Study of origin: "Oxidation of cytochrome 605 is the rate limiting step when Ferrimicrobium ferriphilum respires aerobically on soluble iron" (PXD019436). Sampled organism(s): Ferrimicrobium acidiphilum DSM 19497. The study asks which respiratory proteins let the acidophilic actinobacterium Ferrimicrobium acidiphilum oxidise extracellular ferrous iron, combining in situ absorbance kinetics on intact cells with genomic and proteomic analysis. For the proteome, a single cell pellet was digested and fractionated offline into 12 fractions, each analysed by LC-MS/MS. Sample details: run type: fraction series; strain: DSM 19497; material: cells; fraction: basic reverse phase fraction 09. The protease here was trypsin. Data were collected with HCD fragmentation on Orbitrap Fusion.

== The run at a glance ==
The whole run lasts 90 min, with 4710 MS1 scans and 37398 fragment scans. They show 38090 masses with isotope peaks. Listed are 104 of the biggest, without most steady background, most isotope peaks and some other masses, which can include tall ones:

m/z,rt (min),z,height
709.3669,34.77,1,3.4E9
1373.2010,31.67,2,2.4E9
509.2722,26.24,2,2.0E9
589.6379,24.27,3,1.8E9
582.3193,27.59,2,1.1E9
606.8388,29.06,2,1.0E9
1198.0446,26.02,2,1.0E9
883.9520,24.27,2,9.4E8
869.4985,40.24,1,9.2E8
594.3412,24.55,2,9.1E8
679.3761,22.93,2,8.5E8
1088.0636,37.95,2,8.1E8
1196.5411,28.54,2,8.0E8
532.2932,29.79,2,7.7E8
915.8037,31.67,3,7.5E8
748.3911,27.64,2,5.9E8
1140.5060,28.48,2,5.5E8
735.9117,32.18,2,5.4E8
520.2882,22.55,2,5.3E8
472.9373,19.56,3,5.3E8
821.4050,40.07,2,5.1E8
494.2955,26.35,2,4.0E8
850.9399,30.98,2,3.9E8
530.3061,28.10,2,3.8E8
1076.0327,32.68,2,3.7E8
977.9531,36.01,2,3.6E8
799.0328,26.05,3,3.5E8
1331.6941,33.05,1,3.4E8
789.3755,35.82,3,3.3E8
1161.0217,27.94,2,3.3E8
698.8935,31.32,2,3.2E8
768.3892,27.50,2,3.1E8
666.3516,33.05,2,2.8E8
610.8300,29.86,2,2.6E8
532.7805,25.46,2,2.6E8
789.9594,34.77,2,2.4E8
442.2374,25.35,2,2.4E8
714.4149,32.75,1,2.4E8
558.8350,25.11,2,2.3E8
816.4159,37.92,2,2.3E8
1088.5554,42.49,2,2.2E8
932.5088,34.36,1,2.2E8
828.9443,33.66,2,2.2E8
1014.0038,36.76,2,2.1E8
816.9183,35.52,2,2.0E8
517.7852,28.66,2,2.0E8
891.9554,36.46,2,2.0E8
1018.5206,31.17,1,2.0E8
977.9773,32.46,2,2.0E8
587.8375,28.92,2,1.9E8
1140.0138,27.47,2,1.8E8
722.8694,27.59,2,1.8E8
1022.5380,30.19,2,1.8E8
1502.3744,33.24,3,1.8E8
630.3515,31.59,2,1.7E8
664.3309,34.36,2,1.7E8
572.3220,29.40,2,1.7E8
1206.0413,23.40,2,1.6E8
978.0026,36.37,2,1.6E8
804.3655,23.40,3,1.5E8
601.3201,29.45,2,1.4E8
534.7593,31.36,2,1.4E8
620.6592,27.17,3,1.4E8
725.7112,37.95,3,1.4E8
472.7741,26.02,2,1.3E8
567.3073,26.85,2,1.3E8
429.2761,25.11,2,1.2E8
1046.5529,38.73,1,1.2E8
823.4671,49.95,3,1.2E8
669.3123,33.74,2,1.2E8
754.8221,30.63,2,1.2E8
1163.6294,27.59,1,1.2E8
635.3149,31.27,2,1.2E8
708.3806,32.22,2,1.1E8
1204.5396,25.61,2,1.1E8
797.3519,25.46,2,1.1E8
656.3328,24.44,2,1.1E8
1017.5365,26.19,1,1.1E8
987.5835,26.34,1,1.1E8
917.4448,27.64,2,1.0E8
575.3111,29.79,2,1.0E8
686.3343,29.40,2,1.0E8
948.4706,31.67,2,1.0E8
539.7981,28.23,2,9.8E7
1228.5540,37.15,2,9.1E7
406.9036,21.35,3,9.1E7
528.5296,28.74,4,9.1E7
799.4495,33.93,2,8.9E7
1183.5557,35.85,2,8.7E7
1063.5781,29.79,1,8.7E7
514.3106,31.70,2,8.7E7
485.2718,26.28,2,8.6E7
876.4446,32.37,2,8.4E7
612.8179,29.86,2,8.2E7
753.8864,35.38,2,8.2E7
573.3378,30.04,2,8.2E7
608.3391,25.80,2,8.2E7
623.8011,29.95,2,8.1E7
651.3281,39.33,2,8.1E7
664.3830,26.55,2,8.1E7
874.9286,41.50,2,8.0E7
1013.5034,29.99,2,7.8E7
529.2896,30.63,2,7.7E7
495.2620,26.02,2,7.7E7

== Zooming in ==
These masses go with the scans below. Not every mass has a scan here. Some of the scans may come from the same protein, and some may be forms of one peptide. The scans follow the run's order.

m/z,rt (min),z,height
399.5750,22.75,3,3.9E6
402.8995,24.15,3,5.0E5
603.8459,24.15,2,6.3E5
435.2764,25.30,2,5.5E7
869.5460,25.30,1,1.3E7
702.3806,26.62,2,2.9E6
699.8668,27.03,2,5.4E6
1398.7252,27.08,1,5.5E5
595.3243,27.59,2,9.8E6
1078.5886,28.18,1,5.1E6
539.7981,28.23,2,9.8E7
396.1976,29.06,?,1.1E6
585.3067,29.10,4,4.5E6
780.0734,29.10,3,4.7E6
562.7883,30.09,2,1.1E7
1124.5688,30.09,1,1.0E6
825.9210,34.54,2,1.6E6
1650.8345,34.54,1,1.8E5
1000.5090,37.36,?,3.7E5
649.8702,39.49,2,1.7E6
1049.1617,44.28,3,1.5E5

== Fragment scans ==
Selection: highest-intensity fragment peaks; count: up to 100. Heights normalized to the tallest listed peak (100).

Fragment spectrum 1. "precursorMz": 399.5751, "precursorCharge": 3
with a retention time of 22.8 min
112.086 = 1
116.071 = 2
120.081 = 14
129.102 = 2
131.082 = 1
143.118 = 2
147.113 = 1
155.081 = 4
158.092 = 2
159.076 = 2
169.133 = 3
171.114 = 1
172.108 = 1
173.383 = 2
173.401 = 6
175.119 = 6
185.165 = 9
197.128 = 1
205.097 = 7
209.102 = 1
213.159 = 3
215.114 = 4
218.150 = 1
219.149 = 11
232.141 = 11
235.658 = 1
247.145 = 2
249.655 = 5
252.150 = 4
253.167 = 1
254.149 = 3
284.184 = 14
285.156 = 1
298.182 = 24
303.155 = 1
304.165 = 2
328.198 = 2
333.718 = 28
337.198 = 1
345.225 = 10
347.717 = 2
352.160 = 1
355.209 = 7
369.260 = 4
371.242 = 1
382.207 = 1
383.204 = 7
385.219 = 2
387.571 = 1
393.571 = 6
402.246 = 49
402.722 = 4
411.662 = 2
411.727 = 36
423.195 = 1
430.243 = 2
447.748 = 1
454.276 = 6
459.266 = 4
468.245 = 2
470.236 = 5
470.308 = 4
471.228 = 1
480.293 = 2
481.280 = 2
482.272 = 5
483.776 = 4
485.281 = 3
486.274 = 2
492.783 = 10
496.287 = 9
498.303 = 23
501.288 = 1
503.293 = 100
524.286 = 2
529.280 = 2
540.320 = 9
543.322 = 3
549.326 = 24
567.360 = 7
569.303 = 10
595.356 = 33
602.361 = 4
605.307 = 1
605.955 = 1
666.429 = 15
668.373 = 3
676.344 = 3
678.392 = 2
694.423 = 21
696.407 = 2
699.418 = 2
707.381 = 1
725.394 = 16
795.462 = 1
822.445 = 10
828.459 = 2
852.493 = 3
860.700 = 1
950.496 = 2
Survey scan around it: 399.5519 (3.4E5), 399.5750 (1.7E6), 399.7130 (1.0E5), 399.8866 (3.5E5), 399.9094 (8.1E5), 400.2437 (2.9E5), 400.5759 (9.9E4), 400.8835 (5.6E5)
Top candidate: VLREPVTGLGR
Assignment confidence: 99%
Peak labels:
503.29 y5+
402.25 y4+
595.36 b5+
549.33 y10++
298.18 b5++
498.30 b4+
694.42 b6+
666.43 a6+
232.14 y2+
345.23 y3+
492.78 y9++
496.29 internal LREP
540.32 y10-H2O++
185.17 a2+
383.20 internal REP
567.36 a5+
393.57 prec-H2O+++
175.12 y1+
249.66 b4++
482.27 internal REPV
215.11 y2-NH3+
369.26 b3+
483.78 y9-H2O++
252.15 y5++
602.36 y6+
470.31 a4+
485.28 y5-H2O+
213.16 b2+
169.13 internal PV-CO
852.49 b8+
481.28 b4-NH3+
143.12 internal GL-CO
828.46 y8+
159.08 internal TG
385.22 y4-NH3+
158.09 y1-NH3+
480.29 b4-H2O+
699.42 y7+
347.72 b6++
328.20 y3-NH3+
171.11 internal GL
131.08 internal TG-CO
112.09 R-NH3 immonium
197.13 internal PV

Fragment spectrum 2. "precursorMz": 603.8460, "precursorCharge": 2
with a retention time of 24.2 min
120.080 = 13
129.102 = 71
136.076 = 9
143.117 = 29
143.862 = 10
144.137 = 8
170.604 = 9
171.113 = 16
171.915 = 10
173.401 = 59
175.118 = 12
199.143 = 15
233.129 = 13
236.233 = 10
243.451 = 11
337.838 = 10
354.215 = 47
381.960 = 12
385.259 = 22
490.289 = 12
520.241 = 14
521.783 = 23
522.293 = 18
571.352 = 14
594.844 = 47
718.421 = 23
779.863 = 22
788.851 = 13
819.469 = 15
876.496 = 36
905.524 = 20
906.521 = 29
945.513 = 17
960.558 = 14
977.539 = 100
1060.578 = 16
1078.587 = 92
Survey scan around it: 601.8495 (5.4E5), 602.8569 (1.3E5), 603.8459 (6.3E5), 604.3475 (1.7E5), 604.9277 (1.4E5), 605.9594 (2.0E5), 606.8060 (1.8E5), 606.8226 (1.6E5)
Top candidate: KTTGTFSVPIR
Assignment confidence: 99%
Peak labels:
977.54 y9+
1078.59 y10+
594.84 prec-H2O++
876.50 y8+
718.42 y6+
385.26 y3+
1060.58 y10-H2O+
819.47 y7+
571.35 y5+
120.08 F immonium
175.12 y1+

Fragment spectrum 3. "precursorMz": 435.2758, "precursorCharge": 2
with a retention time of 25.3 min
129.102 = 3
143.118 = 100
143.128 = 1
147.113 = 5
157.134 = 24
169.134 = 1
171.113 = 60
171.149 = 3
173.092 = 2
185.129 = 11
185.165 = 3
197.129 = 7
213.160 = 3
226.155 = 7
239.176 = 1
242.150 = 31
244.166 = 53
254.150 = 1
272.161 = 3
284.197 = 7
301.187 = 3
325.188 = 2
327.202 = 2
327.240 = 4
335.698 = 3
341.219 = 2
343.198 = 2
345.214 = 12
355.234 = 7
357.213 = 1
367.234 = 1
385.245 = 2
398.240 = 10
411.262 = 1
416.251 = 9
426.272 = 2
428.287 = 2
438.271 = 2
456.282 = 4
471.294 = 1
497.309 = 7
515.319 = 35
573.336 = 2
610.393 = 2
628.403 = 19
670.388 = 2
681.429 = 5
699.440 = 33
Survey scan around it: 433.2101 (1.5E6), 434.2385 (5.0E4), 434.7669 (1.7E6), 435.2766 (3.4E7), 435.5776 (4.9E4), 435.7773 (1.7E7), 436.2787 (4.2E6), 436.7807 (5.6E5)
Top candidate: GLAIVATPK
Assignment confidence: 99%
Peak labels:
143.12 a2+
171.11 b2+
244.17 y2+
515.32 y5+
699.44 y7+
242.15 b3+
157.13 internal LA-CO
628.40 y6+
345.21 y3+
185.13 internal LA
398.24 y4-H2O+
416.25 y4+
284.20 internal AIV
226.16 y2-H2O+
355.23 b4+
497.31 y5-H2O+
147.11 y1+
681.43 y7-H2O+
327.24 a4+
129.10 y1-H2O+
213.16 internal IV
185.17 internal IV-CO
272.16 internal VAT
610.39 y6-H2O+
385.25 internal IVAT
426.27 prec-H2O++
341.22 y7-H2O++
327.20 y3-H2O+
173.09 internal AT
254.15 internal VAT-H2O

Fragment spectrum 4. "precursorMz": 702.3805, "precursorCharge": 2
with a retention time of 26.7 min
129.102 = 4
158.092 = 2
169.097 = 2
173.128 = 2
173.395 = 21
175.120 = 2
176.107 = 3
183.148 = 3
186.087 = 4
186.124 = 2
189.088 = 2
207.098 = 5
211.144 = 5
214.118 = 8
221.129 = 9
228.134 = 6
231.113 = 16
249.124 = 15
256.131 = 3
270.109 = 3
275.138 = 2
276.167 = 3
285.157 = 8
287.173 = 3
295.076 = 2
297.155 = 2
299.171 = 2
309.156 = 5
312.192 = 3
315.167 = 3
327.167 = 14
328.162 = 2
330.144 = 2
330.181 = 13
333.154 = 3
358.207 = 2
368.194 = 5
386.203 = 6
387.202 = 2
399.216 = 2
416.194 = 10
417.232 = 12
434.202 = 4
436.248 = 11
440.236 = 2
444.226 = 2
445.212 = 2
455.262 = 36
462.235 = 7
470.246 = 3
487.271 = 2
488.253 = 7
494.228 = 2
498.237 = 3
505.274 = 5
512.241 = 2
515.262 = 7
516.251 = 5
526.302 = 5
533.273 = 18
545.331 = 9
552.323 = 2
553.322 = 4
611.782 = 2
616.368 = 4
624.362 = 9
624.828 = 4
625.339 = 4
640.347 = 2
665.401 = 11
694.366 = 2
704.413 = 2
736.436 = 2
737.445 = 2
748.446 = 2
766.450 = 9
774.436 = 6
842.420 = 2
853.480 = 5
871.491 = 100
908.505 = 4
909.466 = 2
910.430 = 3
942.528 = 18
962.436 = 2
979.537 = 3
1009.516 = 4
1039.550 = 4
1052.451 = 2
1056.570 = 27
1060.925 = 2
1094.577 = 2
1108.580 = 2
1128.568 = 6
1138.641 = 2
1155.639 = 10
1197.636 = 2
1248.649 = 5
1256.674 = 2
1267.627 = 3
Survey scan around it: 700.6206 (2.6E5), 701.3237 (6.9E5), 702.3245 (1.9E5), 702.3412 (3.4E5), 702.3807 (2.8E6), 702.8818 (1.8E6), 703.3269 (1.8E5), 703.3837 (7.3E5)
Top candidate: FTVNAPASAKPITS
Assignment confidence: 99%
Peak labels:
871.49 y9+
455.26 internal PASAK
1056.57 y11+
533.27 b5+
942.53 y10+
231.11 b2-H2O+
249.12 b2+
327.17 internal APAS
330.18 b3-H2O+
417.23 y4+
436.25 y9++
1155.64 y12+
545.33 y5+
221.13 a2+
285.16 internal VNA
214.12 internal VN
462.24 b4+
515.26 b5-H2O+
386.20 internal TVNA
774.44 y8+
853.48 y9-H2O+
516.25 b5-NH3+
211.14 internal PI
207.10 y2+
505.27 a5+
186.09 internal NA
616.37 y6+
1039.55 y11-NH3+
256.13 internal PAS
315.17 internal TVN
287.17 internal SAK
312.19 internal PIT
183.15 internal PI-CO
158.09 internal NA-CO
445.21 b4-NH3+
444.23 b4-H2O+
169.10 internal AP
297.16 internal TVN-H2O
189.09 y2-H2O+
186.12 internal VN-CO
358.21 internal ASAK

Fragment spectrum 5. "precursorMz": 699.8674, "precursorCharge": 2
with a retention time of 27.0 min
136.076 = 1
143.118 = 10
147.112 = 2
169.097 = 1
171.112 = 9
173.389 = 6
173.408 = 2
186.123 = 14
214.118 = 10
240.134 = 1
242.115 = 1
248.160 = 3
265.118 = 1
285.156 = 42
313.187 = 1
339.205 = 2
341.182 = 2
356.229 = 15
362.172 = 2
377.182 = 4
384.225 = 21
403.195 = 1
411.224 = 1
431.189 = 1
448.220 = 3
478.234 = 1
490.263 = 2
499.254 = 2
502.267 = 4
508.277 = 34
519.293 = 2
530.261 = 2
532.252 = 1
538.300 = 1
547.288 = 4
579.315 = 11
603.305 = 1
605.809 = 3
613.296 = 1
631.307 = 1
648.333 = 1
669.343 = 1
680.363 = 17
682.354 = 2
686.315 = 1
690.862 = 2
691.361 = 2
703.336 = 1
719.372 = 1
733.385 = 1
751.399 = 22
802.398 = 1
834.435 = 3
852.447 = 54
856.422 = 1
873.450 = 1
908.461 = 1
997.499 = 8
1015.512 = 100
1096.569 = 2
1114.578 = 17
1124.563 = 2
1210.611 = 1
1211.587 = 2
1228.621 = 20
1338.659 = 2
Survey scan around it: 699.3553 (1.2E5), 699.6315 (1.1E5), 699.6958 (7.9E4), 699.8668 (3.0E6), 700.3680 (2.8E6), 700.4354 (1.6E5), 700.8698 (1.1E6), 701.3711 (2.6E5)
Top candidate: AVNVYTATAPYTK
Assignment confidence: 99%
Peak labels:
1015.51 y9+
852.45 y8+
285.16 b3+
508.28 y4+
751.40 y7+
384.23 b4+
1228.62 y11+
680.36 y6+
1114.58 y10+
356.23 a4+
186.12 internal VN-CO
579.32 y5+
143.12 a2+
214.12 internal VN
171.11 b2+
997.50 y9-H2O+
547.29 b5+
377.18 internal NVY
605.81 y11-H2O++
834.44 y8-H2O+
248.16 y2+
691.36 prec-H2O++ 13C
341.18 internal ATAP
519.29 a5+
530.26 b5-NH3+
1211.59 y11-NH3+
1096.57 y10-H2O+
490.26 y4-H2O+
362.17 internal PYT
690.86 prec-H2O++
147.11 y1+
499.25 y9-H2O++
1210.61 y11-H2O+
411.22 y3+
873.45 b9-H2O+
631.31 b6-NH3+
648.33 b6+
136.08 Y immonium
733.39 y7-H2O+
265.12 internal YT
313.19 internal VNV
478.23 internal NVYT
719.37 b7+
169.10 internal AP

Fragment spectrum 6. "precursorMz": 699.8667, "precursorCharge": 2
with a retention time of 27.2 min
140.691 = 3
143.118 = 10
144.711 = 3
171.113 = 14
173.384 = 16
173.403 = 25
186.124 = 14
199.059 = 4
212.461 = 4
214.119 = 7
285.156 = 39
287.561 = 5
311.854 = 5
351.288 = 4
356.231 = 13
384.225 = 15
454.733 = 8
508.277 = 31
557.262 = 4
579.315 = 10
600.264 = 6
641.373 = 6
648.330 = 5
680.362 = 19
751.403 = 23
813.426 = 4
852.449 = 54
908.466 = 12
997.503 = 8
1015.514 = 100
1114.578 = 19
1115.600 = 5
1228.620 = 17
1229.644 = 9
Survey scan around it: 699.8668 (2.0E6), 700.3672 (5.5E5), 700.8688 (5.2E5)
The same precursor as scan 5 and at about the same time. The peaks in common include that scan's y4+, y5+, y6+, y7+, y8+, y9+, y10+ and y11+.
Top candidate: AVNVYTATAPYTK
Assignment confidence: 99%
Peak labels:
1015.51 y9+
852.45 y8+
285.16 b3+
508.28 y4+
751.40 y7+
680.36 y6+
1114.58 y10+
1228.62 y11+
384.23 b4+
186.12 internal VN-CO
171.11 b2+
356.23 a4+
143.12 a2+
579.32 y5+
997.50 y9-H2O+
214.12 internal VN
648.33 b6+

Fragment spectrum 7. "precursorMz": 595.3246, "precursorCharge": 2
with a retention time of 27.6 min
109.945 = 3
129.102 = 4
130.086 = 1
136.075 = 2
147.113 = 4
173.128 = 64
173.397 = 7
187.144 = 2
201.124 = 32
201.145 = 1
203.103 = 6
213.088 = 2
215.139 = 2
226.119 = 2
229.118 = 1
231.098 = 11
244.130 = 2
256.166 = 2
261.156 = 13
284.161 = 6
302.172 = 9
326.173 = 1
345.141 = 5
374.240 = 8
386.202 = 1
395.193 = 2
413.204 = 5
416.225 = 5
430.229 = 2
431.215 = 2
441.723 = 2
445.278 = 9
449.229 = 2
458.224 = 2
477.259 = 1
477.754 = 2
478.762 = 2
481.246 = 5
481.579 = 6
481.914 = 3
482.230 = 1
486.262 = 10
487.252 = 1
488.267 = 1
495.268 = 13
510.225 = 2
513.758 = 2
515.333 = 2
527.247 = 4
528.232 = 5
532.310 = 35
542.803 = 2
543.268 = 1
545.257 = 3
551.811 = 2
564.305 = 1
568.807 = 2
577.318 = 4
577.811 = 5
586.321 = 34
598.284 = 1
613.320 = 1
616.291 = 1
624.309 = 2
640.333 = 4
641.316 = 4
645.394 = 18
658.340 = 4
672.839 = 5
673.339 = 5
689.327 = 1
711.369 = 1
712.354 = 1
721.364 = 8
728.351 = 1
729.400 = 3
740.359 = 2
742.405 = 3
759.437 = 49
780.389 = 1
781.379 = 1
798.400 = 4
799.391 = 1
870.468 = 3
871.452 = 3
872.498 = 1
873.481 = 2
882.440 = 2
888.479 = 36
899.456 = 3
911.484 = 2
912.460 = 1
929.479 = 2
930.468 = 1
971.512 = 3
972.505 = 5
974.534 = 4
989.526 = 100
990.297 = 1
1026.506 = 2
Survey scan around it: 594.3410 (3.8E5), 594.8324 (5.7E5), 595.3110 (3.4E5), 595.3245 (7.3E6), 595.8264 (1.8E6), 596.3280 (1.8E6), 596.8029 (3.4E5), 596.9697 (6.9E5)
Top candidate: SLTENLSALNK
Assignment confidence: 99%
Peak labels:
989.53 y9+
173.13 a2+
759.44 y7+
888.48 y8+
532.31 y5+
586.32 prec-H2O++
201.12 b2+
645.39 y6+
261.16 y2+
495.27 y9++
231.10 internal TE
486.26 y9-H2O++
302.17 b3+
445.28 y4+
374.24 y3+
284.16 b3-H2O+
203.10 internal TE-CO
413.20 b4-H2O+
528.23 b5-NH3+
345.14 internal TEN
972.51 y9-NH3+
658.34 b6+
129.10 y1-H2O+
147.11 y1+
641.32 b6-NH3+
798.40 b8-H2O+
527.25 b5-H2O+
640.33 b6-H2O+
871.45 y8-NH3+
971.51 y9-H2O+
545.26 b5+
870.47 y8-H2O+
742.41 y7-NH3+
213.09 internal TE-H2O
187.14 internal LT-CO
551.81 y10++
542.80 y10-H2O++
458.22 internal LTEN
1026.51 b10-NH3+
911.48 b9-H2O+
215.14 internal LT
244.13 y2-NH3+
431.22 b4+
386.20 internal NLSA
799.39 b8-NH3+
130.09 y1-NH3+
912.46 b9-NH3+
728.35 b7-NH3+

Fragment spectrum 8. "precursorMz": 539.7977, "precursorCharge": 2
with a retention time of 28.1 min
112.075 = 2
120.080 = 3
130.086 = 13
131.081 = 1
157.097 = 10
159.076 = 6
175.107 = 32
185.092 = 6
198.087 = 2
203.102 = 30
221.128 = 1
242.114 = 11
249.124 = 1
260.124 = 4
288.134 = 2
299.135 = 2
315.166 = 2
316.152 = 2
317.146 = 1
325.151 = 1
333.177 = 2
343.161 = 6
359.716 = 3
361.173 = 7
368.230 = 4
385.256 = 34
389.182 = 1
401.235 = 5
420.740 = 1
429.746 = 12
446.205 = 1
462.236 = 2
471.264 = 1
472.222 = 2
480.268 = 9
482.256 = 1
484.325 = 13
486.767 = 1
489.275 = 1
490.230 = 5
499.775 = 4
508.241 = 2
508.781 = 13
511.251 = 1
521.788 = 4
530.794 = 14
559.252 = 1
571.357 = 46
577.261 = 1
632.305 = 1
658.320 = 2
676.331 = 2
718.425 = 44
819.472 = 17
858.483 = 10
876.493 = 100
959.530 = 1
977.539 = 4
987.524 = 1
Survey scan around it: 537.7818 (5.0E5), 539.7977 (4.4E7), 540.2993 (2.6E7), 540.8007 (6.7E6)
Against scan 2, the neutral mass is about 128.10 Da lighter. The peaks in common include that scan's y3+, y5+, y6+, y7+, y8+ and y9+.
Top candidate: TTGTFSVPIR
Assignment confidence: 99%
Peak labels:
876.49 y8+
571.36 y5+
718.43 y6+
385.26 y3+
175.11 a2+
203.10 b2+
819.47 y7+
530.79 prec-H2O++
484.33 y4+
429.75 y8-H2O++
242.11 b3-H2O+
858.48 y8-H2O+
480.27 y9-H2O++
361.17 b4+
185.09 b2-H2O+
343.16 b4-H2O+
159.08 internal TG
401.24 y7-H2O++
490.23 b5-H2O+
977.54 y9+
260.12 b3+
368.23 y3-NH3+
120.08 F immonium
359.72 y6++
333.18 a4+
676.33 b7-H2O+
508.24 b5+
221.13 internal TF-CO
959.53 y9-H2O+
131.08 internal TG-CO
489.28 y9++
249.12 internal TF
577.26 b6-H2O+

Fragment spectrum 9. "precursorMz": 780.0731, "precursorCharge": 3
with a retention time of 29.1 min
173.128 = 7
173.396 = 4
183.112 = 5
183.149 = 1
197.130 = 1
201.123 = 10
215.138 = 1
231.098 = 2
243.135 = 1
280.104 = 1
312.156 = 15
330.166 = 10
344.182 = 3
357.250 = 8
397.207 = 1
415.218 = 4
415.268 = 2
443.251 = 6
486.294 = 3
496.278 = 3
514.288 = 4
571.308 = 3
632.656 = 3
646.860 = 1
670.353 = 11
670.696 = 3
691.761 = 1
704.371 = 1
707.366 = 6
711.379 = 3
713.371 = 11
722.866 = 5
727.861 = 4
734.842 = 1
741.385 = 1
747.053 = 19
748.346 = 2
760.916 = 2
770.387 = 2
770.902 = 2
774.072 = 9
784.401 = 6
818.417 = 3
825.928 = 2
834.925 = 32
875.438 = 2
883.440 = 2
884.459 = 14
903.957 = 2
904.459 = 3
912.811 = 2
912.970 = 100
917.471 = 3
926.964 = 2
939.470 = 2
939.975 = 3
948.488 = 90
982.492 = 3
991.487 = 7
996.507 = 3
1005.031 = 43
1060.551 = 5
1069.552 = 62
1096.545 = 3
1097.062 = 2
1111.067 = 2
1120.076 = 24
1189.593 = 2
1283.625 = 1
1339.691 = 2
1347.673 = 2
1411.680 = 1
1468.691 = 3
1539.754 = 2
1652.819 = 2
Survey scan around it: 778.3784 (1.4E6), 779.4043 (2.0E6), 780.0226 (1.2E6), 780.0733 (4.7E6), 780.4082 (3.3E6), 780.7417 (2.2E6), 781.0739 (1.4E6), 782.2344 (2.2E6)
Top candidate: VTELAGVTIDRHQ(deam)VNMSEPIK
Assignment confidence: 98%
Peak labels:
912.97 y16++
948.49 y17++
1069.55 y19++
1005.03 y18++
834.93 y14++
1120.08 y20++
747.05 y20+++
312.16 b3-H2O+
884.46 y15++
713.37 y19+++
670.35 y11++
330.17 b3+
201.12 b2+
774.07 prec-H2O+++
357.25 y3+
173.13 a2+
991.49 b18++
443.25 b4+
784.40 y13++
183.11 b2-H2O+
1060.55 y19-H2O++
727.86 y12++
514.29 b5+
415.22 internal TELA
711.38 b13++
344.18 internal TEL
939.98 y17-NH3++
571.31 b6+
496.28 b5-H2O+
818.42 y7+
917.47 y8+
904.46 y16-NH3++
982.49 b18-H2O++
486.29 y4+
1096.55 b20++
996.51 y18-NH3++
1339.69 y11+
875.44 y15-H2O++
231.10 internal TE
939.47 y17-H2O++
926.96 b17++
1111.07 y20-H2O++
883.44 b16++
760.92 b14++
825.93 y14-H2O++
903.96 y16-H2O++
646.86 b12++
215.14 internal TI
704.37 y6+
243.14 internal EL
197.13 internal TI-H2O

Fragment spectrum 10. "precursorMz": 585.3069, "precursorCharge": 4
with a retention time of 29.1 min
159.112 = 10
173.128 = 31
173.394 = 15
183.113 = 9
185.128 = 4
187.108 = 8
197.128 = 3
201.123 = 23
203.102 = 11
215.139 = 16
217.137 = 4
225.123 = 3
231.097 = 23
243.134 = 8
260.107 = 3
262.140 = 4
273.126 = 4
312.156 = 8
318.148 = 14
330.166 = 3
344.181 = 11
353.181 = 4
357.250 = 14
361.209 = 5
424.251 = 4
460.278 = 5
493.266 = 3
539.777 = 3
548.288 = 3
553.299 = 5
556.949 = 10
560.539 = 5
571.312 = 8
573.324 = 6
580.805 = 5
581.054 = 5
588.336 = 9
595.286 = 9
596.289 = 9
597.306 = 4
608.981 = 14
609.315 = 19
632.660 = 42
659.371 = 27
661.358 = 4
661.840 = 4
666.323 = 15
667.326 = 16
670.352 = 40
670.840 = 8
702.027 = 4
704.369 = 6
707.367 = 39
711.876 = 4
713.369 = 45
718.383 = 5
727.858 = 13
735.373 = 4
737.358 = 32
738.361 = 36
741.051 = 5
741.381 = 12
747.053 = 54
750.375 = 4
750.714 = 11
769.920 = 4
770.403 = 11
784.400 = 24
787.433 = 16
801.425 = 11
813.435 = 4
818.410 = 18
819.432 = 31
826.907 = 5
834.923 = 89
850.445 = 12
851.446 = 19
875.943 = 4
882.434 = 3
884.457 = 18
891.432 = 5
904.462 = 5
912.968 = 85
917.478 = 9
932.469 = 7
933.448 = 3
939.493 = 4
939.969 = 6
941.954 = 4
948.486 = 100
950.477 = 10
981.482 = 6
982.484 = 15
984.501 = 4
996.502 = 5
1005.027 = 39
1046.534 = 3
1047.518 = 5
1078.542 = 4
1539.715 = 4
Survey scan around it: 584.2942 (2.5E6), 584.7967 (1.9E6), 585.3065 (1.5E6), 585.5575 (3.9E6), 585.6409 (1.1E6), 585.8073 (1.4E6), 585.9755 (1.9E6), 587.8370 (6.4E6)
Same neutral mass as scan 9, at another charge and at about the same time. Shared peaks include that scan's y13++, y14++, y15++, y16++, y17++, y18++, y19+++ and y20+++.
Top candidate: VTELAGVTIDRHQ(deam)VNMSEPIK
Assignment confidence: 98%
Peak labels:
948.49 y17++
834.92 y14++
912.97 y16++
747.05 y20+++
713.37 y19+++
632.66 y17+++
1005.03 y18++
173.13 a2+
784.40 y13++
201.12 b2+
231.10 internal TE
609.32 y16+++ 13C
818.41 y7+
884.46 y15++
215.14 internal TI
982.48 b18-H2O++
357.25 y3+
608.98 y16+++
727.86 y12++
344.18 internal TEL
203.10 internal TE-CO
556.95 y14+++
183.11 b2-H2O+
917.48 y8+
312.16 b3-H2O+
571.31 b6+
243.13 internal EL
573.32 y5+
704.37 y6+
939.97 y17-NH3++
581.05 prec-NH3++++
553.30 b6-H2O+
904.46 y16-NH3++
580.81 prec-H2O++++
560.54 y20++++
875.94 y15-NH3++
185.13 internal LA
225.12 internal EL-H2O
330.17 b3+
197.13 internal TI-H2O

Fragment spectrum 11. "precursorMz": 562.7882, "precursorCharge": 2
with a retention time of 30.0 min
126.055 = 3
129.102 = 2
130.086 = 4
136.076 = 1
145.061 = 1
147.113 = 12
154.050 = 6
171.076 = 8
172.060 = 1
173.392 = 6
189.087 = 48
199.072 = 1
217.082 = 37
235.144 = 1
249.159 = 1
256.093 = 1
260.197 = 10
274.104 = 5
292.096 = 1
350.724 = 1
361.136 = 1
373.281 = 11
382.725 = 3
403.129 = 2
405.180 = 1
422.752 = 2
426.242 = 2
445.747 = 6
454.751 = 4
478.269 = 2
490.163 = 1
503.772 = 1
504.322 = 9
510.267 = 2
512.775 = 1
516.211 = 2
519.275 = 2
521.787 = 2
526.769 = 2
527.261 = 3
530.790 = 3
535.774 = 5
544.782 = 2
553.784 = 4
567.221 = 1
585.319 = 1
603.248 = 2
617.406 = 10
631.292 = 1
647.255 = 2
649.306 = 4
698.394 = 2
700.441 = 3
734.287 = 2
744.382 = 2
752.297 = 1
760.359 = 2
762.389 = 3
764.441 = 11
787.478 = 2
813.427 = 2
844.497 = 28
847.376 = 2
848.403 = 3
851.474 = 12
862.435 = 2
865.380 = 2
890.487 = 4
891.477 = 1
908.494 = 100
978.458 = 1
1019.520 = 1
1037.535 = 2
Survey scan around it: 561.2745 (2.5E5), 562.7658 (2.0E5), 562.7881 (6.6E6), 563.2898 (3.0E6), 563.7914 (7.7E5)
Top candidate: SEGSM(ox)LMLLK
Assignment confidence: 99%
Peak labels:
908.49 y8+
189.09 a2+
217.08 b2+
844.50 y8-CH4SO+
147.11 y1+
851.47 y7+
373.28 y3+
764.44 y6+
617.41 y5+
260.20 y2+
504.32 y4+
445.75 y8-H2O++
274.10 b3+
553.78 prec-H2O++
454.75 y8++
130.09 y1-NH3+
890.49 y8-H2O+
700.44 y6-CH4SO+
530.79 prec-CH4SO++
382.73 y6++
129.10 y1-H2O+
787.48 y7-CH4SO+
426.24 y7++
847.38 b8-H2O+
519.28 y9++
865.38 b8+
1037.54 y9+
603.25 b6-H2O+
510.27 y9-H2O++
734.29 b7-H2O+
422.75 y8-CH4SO++
752.30 b7+
405.18 internal GSM(ox)L
145.06 internal GS
256.09 b3-H2O+
361.14 b4+
978.46 b9+
199.07 b2-H2O+
891.48 y8-NH3+
490.16 b5-H2O+
1019.52 y9-H2O+
292.10 internal GSM(ox)
350.72 y6-CH4SO++

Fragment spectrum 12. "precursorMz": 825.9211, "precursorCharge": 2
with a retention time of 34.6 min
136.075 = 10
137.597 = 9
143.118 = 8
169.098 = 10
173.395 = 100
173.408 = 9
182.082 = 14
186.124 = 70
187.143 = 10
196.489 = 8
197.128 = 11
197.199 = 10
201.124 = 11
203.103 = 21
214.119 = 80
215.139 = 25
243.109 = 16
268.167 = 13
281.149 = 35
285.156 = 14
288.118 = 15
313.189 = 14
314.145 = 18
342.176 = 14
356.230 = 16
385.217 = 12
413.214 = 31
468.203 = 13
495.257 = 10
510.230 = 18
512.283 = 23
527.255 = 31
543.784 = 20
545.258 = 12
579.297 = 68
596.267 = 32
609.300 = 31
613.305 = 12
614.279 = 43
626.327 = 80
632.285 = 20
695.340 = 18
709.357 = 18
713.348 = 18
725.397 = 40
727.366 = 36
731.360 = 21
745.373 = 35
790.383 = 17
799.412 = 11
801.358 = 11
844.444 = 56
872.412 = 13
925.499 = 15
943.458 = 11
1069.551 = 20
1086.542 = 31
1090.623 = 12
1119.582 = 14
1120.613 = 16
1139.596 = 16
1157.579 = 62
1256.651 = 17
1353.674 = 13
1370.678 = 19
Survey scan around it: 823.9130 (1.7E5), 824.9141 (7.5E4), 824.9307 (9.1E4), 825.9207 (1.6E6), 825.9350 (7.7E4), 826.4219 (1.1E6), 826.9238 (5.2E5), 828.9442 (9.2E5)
Top candidate: ITADGSSIVGGQAVNVY
Assignment confidence: 99%
Peak labels:
214.12 internal VGG
1157.58 b13+
844.44 b9+
614.28 b7-H2O+
727.37 b8-H2O+
281.15 y2+
745.37 b8+
527.26 b6-H2O+
413.21 internal QAVN
1086.54 b12+
215.14 b2+
632.29 b7+
1370.68 b15+
314.15 internal GGQA
790.38 y8-NH3+
1256.65 b14+
243.11 internal GGQ
288.12 internal TAD
342.18 internal VGGQ
313.19 internal VNV
285.16 internal AVN
182.08 y1+
268.17 b3-H2O+
1353.67 b15-NH3+
545.26 b6+
197.13 b2-H2O+
136.08 Y immonium
187.14 a2+

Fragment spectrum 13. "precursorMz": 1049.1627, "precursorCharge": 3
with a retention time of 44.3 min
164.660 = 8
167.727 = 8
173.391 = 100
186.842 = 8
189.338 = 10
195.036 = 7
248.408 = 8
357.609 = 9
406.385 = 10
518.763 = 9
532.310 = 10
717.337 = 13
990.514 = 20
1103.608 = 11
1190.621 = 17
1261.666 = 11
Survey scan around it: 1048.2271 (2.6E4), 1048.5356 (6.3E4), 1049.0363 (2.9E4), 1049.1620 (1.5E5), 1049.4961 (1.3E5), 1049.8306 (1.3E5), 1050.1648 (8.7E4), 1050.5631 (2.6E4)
Top candidate: GSTISGDVYSDPSN(deam)PAATYASLTEN(deam)LSALNK
Assignment confidence: 45%
Alternatives: anything else (prob. 55%)
Peak labels:
990.51 y9+
1190.62 y11+
717.34 b8+
1261.67 y12+
1103.61 y10+
532.31 y5+

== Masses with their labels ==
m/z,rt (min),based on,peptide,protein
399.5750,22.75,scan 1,VLREPVTGLGR,rplI
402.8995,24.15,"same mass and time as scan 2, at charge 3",KTTGTFSVPIR,rplI
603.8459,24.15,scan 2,KTTGTFSVPIR,rplI
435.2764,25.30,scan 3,GLAIVATPK,rplI
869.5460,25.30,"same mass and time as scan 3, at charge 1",GLAIVATPK,rplI
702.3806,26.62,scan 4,FTVNAPASAKPITS,Lipoprotein (A0A0D8FT10)
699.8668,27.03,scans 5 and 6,AVNVYTATAPYTK,Lipoprotein (A0A0D8FT10)
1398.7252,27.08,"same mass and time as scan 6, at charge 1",AVNVYTATAPYTK,Lipoprotein (A0A0D8FT10)
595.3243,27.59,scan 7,SLTENLSALNK,Lipoprotein (A0A0D8FT10)
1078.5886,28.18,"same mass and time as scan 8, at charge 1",TTGTFSVPIR,rplI
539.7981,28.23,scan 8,TTGTFSVPIR,rplI
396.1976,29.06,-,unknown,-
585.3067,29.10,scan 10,VTELAGVTIDRHQ(deam)VNMSEPIK,rplI
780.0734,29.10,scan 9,VTELAGVTIDRHQ(deam)VNMSEPIK,rplI
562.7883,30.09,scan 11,SEGSM(ox)LMLLK,Lipoprotein (A0A0D8FT10)
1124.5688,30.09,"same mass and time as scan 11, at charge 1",SEGSM(ox)LMLLK,Lipoprotein (A0A0D8FT10)
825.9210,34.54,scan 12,ITADGSSIVGGQAVNVY,Lipoprotein (A0A0D8FT10)
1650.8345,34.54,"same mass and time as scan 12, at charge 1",ITADGSSIVGGQAVNVY,Lipoprotein (A0A0D8FT10)
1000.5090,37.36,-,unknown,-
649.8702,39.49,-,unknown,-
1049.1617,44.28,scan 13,GSTISGDVYSDPSN(deam)PAATYASLTEN(deam)LSALNK (only a guess),"Lipoprotein (A0A0D8FT10), if the peptide is right"

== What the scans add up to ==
- Scans 1, 2, 3, 8, 9 and 10: 5 peptides of Large ribosomal subunit protein bL9 (rplI, A0A0D8FVP4). These scans cover residues 4-14, 34-42 and 102-132 of its 149 residues.
- Scans 4, 5, 6, 7, 11 and 12: 5 peptides of Lipoprotein (FEAC_17750, A0A0D8FT10). These scans cover residues 101-121, 185-209 and 290-303 of its 307 residues. Scan 13 may belong here too.